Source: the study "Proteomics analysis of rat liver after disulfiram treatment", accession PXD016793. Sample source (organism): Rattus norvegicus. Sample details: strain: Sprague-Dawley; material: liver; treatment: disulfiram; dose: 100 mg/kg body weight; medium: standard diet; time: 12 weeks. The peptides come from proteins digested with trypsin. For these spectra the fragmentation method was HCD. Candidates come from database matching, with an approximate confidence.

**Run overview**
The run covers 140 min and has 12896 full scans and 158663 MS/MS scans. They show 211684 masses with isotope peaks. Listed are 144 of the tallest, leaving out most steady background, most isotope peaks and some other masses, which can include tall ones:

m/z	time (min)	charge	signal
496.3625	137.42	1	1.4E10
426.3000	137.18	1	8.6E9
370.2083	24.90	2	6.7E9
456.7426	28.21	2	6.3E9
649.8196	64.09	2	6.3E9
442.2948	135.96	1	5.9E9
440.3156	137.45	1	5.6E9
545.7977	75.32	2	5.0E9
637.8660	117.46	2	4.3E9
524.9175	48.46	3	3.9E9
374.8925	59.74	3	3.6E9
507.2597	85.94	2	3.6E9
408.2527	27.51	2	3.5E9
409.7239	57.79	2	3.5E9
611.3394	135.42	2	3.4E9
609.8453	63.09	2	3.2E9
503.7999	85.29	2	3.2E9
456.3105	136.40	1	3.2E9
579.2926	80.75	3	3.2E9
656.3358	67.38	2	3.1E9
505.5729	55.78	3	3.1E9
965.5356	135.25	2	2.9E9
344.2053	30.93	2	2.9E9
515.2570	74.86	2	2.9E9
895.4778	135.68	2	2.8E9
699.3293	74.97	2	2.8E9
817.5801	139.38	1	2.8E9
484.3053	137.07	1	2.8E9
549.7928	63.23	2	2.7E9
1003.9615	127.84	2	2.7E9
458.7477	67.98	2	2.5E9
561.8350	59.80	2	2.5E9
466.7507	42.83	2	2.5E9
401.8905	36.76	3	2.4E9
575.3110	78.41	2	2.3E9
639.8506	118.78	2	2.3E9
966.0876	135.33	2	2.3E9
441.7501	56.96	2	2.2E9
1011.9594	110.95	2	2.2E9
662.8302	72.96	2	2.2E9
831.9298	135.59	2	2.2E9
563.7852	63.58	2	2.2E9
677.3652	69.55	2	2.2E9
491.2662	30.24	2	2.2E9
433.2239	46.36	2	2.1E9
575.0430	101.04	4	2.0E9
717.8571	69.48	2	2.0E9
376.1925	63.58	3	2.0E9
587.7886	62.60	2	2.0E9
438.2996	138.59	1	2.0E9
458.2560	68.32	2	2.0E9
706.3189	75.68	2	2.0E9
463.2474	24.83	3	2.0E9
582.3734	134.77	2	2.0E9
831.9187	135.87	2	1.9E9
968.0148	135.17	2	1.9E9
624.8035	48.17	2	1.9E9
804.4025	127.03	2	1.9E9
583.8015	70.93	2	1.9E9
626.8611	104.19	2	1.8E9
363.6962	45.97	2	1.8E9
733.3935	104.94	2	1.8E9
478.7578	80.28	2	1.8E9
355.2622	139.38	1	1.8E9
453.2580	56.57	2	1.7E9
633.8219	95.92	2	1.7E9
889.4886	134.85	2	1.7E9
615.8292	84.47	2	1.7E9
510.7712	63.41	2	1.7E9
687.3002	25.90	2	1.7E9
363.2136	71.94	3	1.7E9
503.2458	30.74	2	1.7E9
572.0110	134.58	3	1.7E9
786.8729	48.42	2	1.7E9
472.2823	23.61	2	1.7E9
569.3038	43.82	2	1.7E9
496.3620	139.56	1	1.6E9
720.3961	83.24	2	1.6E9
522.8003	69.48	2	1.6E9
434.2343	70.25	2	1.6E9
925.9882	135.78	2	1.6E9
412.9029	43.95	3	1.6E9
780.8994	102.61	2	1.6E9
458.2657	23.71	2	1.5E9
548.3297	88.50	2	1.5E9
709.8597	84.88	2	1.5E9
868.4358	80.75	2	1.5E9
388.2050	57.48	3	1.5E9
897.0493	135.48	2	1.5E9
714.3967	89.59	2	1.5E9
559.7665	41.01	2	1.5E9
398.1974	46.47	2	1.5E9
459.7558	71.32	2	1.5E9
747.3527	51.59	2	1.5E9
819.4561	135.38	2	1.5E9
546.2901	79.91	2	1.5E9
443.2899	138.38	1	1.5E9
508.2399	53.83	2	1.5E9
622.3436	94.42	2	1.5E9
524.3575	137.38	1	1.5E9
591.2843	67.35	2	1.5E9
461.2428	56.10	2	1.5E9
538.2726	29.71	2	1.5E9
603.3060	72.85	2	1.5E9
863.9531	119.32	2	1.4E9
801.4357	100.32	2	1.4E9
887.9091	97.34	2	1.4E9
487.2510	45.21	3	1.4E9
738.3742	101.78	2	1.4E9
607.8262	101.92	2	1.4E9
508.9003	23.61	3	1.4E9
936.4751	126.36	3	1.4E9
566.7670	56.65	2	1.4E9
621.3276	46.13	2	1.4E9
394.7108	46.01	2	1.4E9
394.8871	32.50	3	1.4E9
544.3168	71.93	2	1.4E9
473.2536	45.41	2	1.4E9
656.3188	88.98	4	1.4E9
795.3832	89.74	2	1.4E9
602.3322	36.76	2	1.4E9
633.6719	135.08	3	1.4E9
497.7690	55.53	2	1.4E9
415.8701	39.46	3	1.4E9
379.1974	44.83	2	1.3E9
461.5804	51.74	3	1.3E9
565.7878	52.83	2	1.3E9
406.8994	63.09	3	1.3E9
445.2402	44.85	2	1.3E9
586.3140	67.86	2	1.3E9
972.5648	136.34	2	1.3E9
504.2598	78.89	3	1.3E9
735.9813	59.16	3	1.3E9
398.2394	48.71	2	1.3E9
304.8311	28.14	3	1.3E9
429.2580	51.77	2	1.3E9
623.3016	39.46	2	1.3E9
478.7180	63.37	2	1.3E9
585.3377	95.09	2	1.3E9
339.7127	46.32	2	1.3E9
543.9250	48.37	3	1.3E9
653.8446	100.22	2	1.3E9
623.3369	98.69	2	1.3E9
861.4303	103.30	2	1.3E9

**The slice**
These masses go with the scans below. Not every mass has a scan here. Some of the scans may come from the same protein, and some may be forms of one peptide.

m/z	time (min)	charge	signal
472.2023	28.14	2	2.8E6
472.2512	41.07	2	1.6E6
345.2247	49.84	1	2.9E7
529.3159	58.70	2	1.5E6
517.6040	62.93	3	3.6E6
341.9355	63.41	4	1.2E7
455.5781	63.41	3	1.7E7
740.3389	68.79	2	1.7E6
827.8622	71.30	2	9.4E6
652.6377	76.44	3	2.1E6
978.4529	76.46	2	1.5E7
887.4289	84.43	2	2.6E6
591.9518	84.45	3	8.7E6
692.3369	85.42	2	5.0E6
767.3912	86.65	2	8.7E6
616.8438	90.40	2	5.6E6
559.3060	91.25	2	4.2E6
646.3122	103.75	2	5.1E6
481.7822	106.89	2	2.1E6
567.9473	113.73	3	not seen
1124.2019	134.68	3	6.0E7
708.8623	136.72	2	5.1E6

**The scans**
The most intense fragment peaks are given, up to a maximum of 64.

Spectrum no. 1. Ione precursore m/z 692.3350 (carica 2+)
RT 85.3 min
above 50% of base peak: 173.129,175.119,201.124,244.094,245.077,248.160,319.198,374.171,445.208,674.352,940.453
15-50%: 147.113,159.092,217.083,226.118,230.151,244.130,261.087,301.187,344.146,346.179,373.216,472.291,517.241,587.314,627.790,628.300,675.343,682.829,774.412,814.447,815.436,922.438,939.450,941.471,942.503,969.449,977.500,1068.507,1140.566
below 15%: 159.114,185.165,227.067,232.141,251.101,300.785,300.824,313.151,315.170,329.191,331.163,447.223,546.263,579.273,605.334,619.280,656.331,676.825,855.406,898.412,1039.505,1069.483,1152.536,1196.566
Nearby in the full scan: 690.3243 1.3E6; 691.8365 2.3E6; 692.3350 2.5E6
Peak annotations: 175.119 is y(1) +R, 373.216 is y(3) +PT, 472.291 is y(4) +V, 587.314 is y(5) +D, 814.447 is y(7) +NI, 977.500 is y(8) +Y, 1140.566 is y(9) +Y, 244.094 is b(2) +DQ, 227.067 is b(2)-NH3
Suggested sequence: DQYYNIDVPTR (prob. 0.90)

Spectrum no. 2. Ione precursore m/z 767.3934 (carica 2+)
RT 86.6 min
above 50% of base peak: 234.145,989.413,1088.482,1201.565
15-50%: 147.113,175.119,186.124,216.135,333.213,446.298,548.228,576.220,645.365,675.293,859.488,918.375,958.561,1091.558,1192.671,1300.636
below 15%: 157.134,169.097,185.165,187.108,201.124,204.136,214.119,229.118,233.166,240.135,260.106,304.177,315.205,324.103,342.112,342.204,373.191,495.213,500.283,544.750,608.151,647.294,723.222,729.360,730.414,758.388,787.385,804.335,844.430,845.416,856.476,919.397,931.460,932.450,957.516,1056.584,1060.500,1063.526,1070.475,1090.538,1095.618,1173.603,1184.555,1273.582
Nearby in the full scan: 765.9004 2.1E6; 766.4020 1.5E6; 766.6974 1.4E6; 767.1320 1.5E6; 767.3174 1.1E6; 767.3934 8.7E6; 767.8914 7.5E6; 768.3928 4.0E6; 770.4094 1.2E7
Peak annotations: 147.113 is y(1) +K, 234.145 is y(2) +S, 333.213 is y(3) +V, 446.298 is y(4) +I, 859.488 is y(8), 958.561 is y(9) +V, 1095.618 is y(10) +H, 1192.671 is y(11) +P, 645.365 is y(12)^2 +P, 342.112 is b(3) +C(+39.99)TP, 576.220 is b(5) +PH, 675.293 is b(6) +V, 804.335 is b(7) +E, 918.375 is b(8) +N, 989.413 is b(9) +A, 495.213 is b(9)^2, 1088.482 is b(10) +V, 544.750 is b(10)^2, 1201.565 is b(11) +I, 1300.636 is b(12) +V, 216.135 is y(2)-H2O, 315.205 is y(3)-H2O, 324.103 is b(3)-H2O, 1070.475 is b(10)-H2O, 548.228 is a(5), 647.294 is a(6), 758.388 is parent-H2O^2, 169.097 is VS-H2O internal, 187.108 is VS internal, 201.124 is VE-CO internal, 229.118 is VE internal
Suggested sequence: C(+39.99)TPPHVENAVIVSK (prob. 0.75); or other (prob. 0.25)

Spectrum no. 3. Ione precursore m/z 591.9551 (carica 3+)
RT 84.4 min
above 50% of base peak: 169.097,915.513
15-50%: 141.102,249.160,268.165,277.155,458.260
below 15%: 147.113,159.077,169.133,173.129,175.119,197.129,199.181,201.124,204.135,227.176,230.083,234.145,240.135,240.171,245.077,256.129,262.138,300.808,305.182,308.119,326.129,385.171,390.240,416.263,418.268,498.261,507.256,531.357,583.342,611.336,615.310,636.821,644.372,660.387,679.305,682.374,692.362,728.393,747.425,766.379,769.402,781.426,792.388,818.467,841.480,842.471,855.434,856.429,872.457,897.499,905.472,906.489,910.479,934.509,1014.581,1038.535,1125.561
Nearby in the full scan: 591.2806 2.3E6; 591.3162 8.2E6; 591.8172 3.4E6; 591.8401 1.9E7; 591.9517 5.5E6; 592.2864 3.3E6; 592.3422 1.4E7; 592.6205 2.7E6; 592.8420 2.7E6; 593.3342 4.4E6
Peak annotations: 175.119 is y(1) +R, 416.263 is y(3) +QL, 644.372 is y(5) +ID, 781.426 is y(6) +H, 910.479 is y(7) +E, 1038.535 is y(9) +GA, 1125.561 is y(10) +S, 636.821 is y(11)^2 +F, 159.077 is b(2) +GT, 240.135 is b(3)-H2O
Suggested sequence: GTVDEFSGAEHIDQLR (prob. 0.90)
Another precursor seems to contribute: APVPASELLASK [z=2] - 147.113 is y(1), 169.097 is b(2), 234.145 is y(2), 268.165 is b(3), 305.182 is y(3), 418.268 is y(4), 747.425 is y(7), 818.467 is y(8), 915.513 is y(9), 1014.581 is y(10)

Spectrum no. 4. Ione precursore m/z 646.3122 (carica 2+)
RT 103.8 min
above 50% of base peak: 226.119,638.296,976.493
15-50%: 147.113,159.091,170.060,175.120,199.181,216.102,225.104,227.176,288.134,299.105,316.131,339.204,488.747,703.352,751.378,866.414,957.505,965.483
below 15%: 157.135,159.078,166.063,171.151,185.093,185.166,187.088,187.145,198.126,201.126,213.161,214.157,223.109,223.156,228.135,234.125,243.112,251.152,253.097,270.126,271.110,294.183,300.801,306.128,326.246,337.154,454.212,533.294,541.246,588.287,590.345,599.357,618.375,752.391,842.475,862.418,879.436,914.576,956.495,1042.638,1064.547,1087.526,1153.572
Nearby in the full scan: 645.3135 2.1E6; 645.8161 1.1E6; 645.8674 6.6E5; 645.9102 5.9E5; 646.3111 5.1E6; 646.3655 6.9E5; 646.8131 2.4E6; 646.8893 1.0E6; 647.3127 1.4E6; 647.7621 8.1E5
Peak annotations: 147.113 is y(1) +K, 294.183 is y(2) +F, 454.212 is y(3) +C(+57.02), 638.296 is y(5) +PS, 879.436 is y(7) +QL, 976.493 is y(8) +P, 488.747 is y(8)^2, 316.131 is b(2) +WE, 541.246 is b(4) +PQ, 751.378 is b(6) +LP, 862.418 is y(7)-NH3, 1087.526 is y(9)-H2O, 288.134 is a(2), 339.204 is PQL internal, 159.091 is imm. W
Suggested sequence: WEPQLPSC(+57.02)FK (prob. 0.99)

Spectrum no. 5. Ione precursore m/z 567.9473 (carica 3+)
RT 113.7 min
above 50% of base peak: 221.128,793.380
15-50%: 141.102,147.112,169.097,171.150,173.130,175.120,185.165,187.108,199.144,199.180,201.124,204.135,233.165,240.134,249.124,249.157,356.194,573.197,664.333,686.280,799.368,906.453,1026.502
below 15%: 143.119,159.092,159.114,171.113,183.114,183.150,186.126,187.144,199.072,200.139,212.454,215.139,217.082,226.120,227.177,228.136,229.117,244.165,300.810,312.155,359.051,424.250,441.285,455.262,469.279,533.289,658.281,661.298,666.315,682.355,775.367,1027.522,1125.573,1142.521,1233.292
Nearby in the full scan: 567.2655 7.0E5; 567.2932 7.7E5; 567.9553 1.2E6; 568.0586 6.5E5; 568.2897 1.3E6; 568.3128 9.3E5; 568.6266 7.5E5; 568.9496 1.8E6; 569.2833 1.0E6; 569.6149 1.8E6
Peak annotations: nothing assigned
Suggested sequence: no confident match

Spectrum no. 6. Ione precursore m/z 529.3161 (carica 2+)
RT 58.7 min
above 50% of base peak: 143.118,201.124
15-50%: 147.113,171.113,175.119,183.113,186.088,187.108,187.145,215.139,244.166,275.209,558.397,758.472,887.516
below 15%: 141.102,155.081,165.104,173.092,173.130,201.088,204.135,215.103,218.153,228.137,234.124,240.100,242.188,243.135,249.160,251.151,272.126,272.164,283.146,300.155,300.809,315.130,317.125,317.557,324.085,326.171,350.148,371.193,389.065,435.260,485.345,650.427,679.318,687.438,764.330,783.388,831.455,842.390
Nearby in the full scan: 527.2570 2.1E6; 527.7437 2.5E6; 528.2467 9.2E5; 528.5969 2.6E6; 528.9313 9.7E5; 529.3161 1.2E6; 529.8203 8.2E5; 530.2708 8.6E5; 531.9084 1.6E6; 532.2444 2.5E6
Peak annotations: 147.113 is y(1) +K, 275.209 is y(2) +K, 558.397 is y(5) +AVL, 687.438 is y(6) +E, 758.472 is y(7) +A, 887.516 is y(8) +E, 171.113 is b(2) +GL, 300.155 is b(3) +E, 371.193 is b(4) +A, 435.260 is y(8)-H2O^2, 143.118 is a(2), 272.164 is a(3), 272.126 is AEA internal
Suggested sequence: GLEAEAVLKK (prob. 0.99)

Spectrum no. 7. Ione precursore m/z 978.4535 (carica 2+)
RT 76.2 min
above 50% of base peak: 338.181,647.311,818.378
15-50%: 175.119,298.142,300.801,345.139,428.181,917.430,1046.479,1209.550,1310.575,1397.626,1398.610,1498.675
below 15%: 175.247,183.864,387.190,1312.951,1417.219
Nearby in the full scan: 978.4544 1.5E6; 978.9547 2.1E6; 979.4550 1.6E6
Peak annotations: 175.119 is y(1) +R, 338.181 is y(2) +Y, 647.311 is y(5) +PPD, 818.378 is y(7) +GN, 917.430 is y(8) +V, 1046.479 is y(9) +E, 1209.550 is y(10) +Y, 1397.626 is y(12) +ST, 1498.675 is y(13) +T, 387.190 is b(4), 298.142 is b(3)-H2O, 345.139 is DSAA internal
Suggested sequence: IDSAATSTYEVGNPPDYR (prob. 0.99)

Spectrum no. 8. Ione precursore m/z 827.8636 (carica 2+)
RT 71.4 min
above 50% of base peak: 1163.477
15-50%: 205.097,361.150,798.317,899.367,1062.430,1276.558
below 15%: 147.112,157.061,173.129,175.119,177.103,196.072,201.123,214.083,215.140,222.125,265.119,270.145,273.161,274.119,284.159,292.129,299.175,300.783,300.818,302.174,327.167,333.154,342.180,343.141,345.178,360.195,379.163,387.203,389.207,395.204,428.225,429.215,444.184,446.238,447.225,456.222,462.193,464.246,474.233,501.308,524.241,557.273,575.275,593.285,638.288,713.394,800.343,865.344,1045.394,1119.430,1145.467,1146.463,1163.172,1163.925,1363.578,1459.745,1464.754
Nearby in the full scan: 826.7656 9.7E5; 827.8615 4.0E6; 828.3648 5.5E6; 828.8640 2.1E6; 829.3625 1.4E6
Peak annotations: 175.119 is y(1) +R, 395.204 is y(3) +GY, 524.241 is y(4) +E, 638.288 is y(5) +N, 798.317 is y(6) +C(+57.02), 899.367 is y(7) +T, 1062.430 is y(8) +Y, 1163.477 is y(9) +T, 1276.558 is y(10) +I, 1363.578 is y(11) +S, 205.097 is b(2) +FG, 292.129 is b(3) +S, 379.163 is b(4) +S, 1045.394 is y(8)-NH3, 1145.467 is y(9)-H2O, 274.119 is b(3)-H2O, 361.150 is b(4)-H2O, 474.233 is b(5)-H2O, 575.275 is b(6)-H2O, 177.103 is a(2), 173.129 is SI-CO internal, 201.123 is SI internal, 215.140 is IT internal, 265.119 is TY internal, 345.178 is GSSI internal, 1146.463 is y(9)-H2O+i
Suggested sequence: FGSSITYTC(+57.02)NEGYR (prob. 0.99)

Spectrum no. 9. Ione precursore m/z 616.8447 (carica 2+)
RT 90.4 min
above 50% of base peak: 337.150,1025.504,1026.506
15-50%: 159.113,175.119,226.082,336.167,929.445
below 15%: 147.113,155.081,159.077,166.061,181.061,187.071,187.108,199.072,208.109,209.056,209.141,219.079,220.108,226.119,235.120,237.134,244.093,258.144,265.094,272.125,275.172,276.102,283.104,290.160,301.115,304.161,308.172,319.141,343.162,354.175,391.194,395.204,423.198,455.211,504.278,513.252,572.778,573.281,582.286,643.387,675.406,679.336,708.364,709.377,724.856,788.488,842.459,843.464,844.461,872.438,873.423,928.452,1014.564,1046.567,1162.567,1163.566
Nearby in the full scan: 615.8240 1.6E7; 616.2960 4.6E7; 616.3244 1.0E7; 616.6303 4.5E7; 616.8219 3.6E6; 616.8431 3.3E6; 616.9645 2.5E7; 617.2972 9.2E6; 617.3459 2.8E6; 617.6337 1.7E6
Peak annotations: 147.113 is y(1) +K, 275.172 is y(2) +Q, 675.406 is y(6), 788.488 is y(7) +I, 1046.567 is y(9) +EE, 187.108 is b(2) +SV, 258.144 is y(2)-NH3, 159.113 is a(2)
Suggested sequence: SVEEITSLVQK (prob. 0.65); or other (prob. 0.35)

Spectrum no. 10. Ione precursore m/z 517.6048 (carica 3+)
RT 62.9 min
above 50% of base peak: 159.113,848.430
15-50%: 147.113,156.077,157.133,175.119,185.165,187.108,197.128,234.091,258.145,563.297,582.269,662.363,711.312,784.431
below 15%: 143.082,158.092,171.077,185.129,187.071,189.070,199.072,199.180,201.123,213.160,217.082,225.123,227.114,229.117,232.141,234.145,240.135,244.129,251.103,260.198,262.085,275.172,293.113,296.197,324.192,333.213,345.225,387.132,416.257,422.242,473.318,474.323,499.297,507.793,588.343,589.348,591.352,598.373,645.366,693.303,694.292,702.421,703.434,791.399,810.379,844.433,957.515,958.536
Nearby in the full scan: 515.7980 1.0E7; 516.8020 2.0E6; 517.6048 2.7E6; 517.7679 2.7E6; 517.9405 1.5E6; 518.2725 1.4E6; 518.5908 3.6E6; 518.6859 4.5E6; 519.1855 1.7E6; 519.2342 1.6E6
Peak annotations: 147.113 is y(1) +K, 234.145 is y(2) +S, 333.213 is y(3) +V, 645.366 is y(12)^2, 262.085 is b(2) +C(+57.02)T, 234.091 is a(2)
Suggested sequence: C(+57.02)TPPHVENAVIVSK (prob. 0.90)

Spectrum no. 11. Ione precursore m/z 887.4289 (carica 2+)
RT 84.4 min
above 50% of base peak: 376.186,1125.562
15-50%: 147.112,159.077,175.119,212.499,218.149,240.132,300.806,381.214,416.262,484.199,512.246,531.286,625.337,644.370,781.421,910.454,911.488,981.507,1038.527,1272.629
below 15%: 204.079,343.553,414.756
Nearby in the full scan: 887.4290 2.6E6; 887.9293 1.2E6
Same neutral mass as scan 3, at another charge and at about the same time. Shared peaks include scan 3's b(2), y(1), y(3), y(5), y(6), y(9) and y(10).
Peak annotations: 175.119 is y(1) +R, 416.262 is y(3) +QL, 531.286 is y(4) +D, 644.370 is y(5) +I, 781.421 is y(6) +H, 981.507 is y(8) +AE, 1038.527 is y(9) +G, 1125.562 is y(10) +S, 1272.629 is y(11) +F, 159.077 is b(2) +GT, 240.132 is b(3)-H2O, 484.199 is b(5)-H2O
Suggested sequence: GTVDEFSGAEHIDQLR (prob. 0.90)

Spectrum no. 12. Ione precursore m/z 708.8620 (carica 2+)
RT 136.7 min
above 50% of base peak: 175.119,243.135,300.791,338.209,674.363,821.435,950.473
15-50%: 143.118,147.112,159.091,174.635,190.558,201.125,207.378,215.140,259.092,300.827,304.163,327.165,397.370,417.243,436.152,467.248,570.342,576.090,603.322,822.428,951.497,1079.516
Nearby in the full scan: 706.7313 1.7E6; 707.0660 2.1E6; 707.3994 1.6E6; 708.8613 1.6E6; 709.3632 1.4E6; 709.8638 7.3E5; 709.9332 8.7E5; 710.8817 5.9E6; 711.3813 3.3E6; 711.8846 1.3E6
Peak annotations: 175.119 is y(1) +R, 304.163 is y(2) +E, 417.243 is y(3) +L, 603.322 is y(4) +W, 674.363 is y(5) +A, 821.435 is y(6) +F, 950.473 is y(7) +E, 1079.516 is y(8) +E, 338.209 is b(3) +(-17.03)-QLL, 467.248 is b(4) +E, 215.140 is LE-CO internal, 243.135 is LE internal, 259.092 is EE internal, 159.091 is imm. W
Suggested sequence: (-17.03)-QLLEEFAWLER (prob. 0.99)

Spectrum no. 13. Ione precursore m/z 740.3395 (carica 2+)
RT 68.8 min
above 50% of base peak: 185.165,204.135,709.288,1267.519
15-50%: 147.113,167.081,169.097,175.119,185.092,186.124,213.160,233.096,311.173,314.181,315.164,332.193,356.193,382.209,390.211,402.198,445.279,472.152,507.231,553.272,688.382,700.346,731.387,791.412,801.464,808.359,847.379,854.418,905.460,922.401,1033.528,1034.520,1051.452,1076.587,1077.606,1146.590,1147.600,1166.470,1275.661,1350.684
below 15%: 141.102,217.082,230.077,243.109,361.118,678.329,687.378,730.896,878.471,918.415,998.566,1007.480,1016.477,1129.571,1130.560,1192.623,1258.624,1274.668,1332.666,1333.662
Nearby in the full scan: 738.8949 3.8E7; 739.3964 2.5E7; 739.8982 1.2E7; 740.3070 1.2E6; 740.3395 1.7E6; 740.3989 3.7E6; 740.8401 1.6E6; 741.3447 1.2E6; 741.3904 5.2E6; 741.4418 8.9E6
Peak annotations: 175.119 is y(1) +R, 507.231 is y(3) +NW(+31.99), 709.288 is y(5) +SD, 808.359 is y(6) +V, 922.401 is y(7) +N, 1051.452 is y(8) +E, 1166.470 is y(9) +D, 1267.519 is y(10) +T, 213.160 is b(2) +LV, 185.165 is a(2)
Suggested sequence: LVTDENVSDNW(+31.99)R (prob. 0.90)

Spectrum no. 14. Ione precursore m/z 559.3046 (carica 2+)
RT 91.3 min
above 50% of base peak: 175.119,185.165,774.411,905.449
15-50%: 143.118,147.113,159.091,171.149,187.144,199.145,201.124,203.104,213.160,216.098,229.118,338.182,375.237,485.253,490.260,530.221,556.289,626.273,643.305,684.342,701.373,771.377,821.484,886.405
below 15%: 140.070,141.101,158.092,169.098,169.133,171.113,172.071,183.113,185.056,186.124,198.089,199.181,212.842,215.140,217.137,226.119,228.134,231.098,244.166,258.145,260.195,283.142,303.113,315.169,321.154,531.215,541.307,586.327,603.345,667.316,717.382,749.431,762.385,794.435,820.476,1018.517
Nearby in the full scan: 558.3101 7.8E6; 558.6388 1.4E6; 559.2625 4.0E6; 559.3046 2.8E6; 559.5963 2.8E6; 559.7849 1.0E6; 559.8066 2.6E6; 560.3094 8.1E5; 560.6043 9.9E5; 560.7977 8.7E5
Peak annotations: 175.119 is y(1) +R, 375.237 is y(3) +LS, 490.260 is y(4) +D, 603.345 is y(5) +I, 717.382 is y(6) +N, 774.411 is y(7) +G, 905.449 is y(8) +M, 1018.517 is y(9) +L, 213.160 is b(2) +VL, 158.092 is y(1)-NH3, 586.327 is y(5)-NH3, 185.165 is a(2), 303.113 is MGN internal
Suggested sequence: VLMGNIDLSR (prob. 0.99)
Another precursor seems to contribute: DDKGNLFNSQAFYR [z=3] - 338.182 is y(2), 485.253 is y(3), 530.221 is b(5), 556.289 is y(4), 643.305 is b(6), 684.342 is y(5), 771.377 is y(6)

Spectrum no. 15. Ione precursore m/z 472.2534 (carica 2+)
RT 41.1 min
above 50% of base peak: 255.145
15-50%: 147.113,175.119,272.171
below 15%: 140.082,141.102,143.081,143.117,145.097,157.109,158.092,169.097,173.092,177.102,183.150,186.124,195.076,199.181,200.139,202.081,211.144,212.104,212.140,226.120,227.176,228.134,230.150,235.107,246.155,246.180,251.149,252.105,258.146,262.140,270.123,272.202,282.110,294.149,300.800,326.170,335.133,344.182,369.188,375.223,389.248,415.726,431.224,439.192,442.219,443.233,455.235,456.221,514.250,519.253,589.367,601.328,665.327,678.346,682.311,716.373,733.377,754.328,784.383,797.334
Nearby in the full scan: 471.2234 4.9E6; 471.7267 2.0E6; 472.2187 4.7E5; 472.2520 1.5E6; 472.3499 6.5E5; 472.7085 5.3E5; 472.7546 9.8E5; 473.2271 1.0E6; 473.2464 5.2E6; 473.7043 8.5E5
Peak annotations: 147.113 is y(1) +K, 246.180 is y(2) +V, 375.223 is y(3) +E, 455.235 is b(4), 177.102 is a(2)
Suggested sequence: GFLHNEVK (prob. 0.90)

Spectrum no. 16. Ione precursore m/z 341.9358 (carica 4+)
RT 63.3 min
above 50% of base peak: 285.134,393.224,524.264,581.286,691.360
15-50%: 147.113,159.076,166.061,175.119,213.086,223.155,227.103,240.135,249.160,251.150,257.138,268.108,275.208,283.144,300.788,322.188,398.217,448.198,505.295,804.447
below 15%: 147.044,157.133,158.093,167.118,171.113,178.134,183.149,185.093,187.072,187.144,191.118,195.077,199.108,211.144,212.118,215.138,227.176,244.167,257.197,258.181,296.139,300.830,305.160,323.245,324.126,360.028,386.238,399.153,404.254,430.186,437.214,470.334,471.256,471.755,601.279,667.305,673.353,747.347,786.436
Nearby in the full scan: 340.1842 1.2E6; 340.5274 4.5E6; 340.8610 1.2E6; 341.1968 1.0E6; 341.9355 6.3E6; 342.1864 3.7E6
Peak annotations: 147.113 is y(1) +K, 275.208 is y(2) +K, 404.254 is y(3) +E, 505.295 is y(4) +T, 212.118 is y(5)^3 +E, 691.360 is y(6) +G, 804.447 is y(7) +I, 471.256 is y(8)^2 +H, 257.197 is y(2)-H2O, 258.181 is y(2)-NH3, 386.238 is y(3)-H2O, 673.353 is y(6)-H2O, 786.436 is y(7)-H2O, 249.160 is a(2), 398.217 is FHI internal, 437.214 is HIGE internal, 448.198 is YFH internal, 471.755 is y(8)^2+i
Suggested sequence: LYFHIGETEKK (prob. 0.99)

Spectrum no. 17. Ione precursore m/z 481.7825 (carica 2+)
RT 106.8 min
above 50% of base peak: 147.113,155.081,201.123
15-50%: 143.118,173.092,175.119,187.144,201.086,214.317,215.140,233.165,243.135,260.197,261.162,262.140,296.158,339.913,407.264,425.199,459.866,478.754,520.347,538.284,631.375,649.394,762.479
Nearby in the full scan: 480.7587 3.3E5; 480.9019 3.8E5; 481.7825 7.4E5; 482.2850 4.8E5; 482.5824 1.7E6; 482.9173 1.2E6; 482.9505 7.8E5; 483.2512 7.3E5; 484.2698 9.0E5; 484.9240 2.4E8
Peak annotations: 147.113 is y(1) +K, 260.197 is y(2) +L, 407.264 is y(3) +F, 520.347 is y(4) +I, 649.394 is y(5) +E, 762.479 is y(6) +I, 201.086 is b(2) +EA, 631.375 is y(5)-H2O, 296.158 is b(3)-H2O, 425.199 is b(4)-H2O, 538.284 is b(5)-H2O, 173.092 is a(2), 215.140 is IE-CO internal, 233.165 is IF-CO internal, 243.135 is IE internal, 261.162 is IF internal
Suggested sequence: EAIEIFLK (prob. 0.99)

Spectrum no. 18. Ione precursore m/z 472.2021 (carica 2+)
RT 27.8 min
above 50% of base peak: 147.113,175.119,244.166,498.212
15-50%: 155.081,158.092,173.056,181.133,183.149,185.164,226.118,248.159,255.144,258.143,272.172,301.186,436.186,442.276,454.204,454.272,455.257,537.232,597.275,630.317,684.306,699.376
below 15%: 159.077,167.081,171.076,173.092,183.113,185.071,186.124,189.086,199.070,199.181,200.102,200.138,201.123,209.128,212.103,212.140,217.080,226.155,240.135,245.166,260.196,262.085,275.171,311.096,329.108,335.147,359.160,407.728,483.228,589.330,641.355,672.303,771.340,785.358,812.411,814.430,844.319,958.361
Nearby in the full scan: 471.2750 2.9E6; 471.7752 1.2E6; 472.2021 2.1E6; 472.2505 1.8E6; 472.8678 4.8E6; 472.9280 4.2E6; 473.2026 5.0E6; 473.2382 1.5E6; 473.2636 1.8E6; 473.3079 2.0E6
Peak annotations: 175.119 is y(1) +R, 335.147 is y(2) +C(+57.02), 498.212 is y(3) +Y, 597.275 is y(4) +V, 684.306 is y(5) +S, 771.340 is y(6) +S, 173.056 is b(2) +GD, 158.092 is y(1)-NH3, 329.108 is b(4)-H2O
Suggested sequence: GDSSVYC(+57.02)R (prob. 0.99)

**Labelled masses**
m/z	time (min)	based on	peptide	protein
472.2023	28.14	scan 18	GDSSVYC(+57.02)R	Cr1l
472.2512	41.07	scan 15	GFLHNEVK	Prg4
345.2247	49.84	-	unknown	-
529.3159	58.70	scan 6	GLEAEAVLKK	Gbp2
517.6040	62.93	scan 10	C(+57.02)TPPHVENAVIVSK	Cr1l
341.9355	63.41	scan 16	LYFHIGETEKK	Tmed9
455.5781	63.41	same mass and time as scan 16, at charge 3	LYFHIGETEKK	Tmed9
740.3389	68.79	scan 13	LVTDENVSDNW(+31.99)R	Acp1
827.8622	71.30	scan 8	FGSSITYTC(+57.02)NEGYR	Cr1l
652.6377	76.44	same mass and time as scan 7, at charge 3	IDSAATSTYEVGNPPDYR	Acp1
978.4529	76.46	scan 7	IDSAATSTYEVGNPPDYR	Acp1
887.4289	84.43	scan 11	GTVDEFSGAEHIDQLR	Xpnpep2
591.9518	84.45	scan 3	GTVDEFSGAEHIDQLR	Xpnpep2
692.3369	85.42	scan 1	DQYYNIDVPTR	Prg4
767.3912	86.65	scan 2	C(+39.99)TPPHVENAVIVSK (uncertain)	Cr1l, if the peptide is right
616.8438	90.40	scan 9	SVEEITSLVQK (uncertain)	Mrpl43, if the peptide is right
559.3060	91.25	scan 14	VLMGNIDLSR	Xpnpep2
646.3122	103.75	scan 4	WEPQLPSC(+57.02)FK	Cr1l
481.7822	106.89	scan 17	EAIEIFLK	Gbp2
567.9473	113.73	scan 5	unknown	-
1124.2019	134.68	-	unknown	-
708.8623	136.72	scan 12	(-17.03)-QLLEEFAWLER	Xpnpep2

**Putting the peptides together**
- Scans 1 and 15: 2 peptides of Proteoglycan 4 (Prg4, F1LRA5). These scans cover residues 1202-1209 and 1244-1254 of its 1275 residues.
- Scans 3, 11, 12 and 14: 3 peptides of Xaa-Pro aminopeptidase 2 (Xpnpep2, Q99MA2). These scans cover residues 390-405, 482-491 and 633-643 of its 674 residues.
- Scans 4, 8, 10 and 18: 4 peptides of Complement component receptor 1-like protein (Cr1l, Q63135). These scans cover residues 118-131, 233-246, 269-276 and 281-290 of its 559 residues. Scan 2 may belong here too.
- Scans 6 and 17: 2 peptides of Guanylate-binding protein 2 (Gbp2, Q63663). These scans cover residues 361-368 and 452-461 of its 589 residues.
- Scans 7 and 13: 2 peptides of Low molecular weight phosphotyrosine protein phosphatase (Acp1, P41498). These scans cover residues 30-59 of its 158 residues.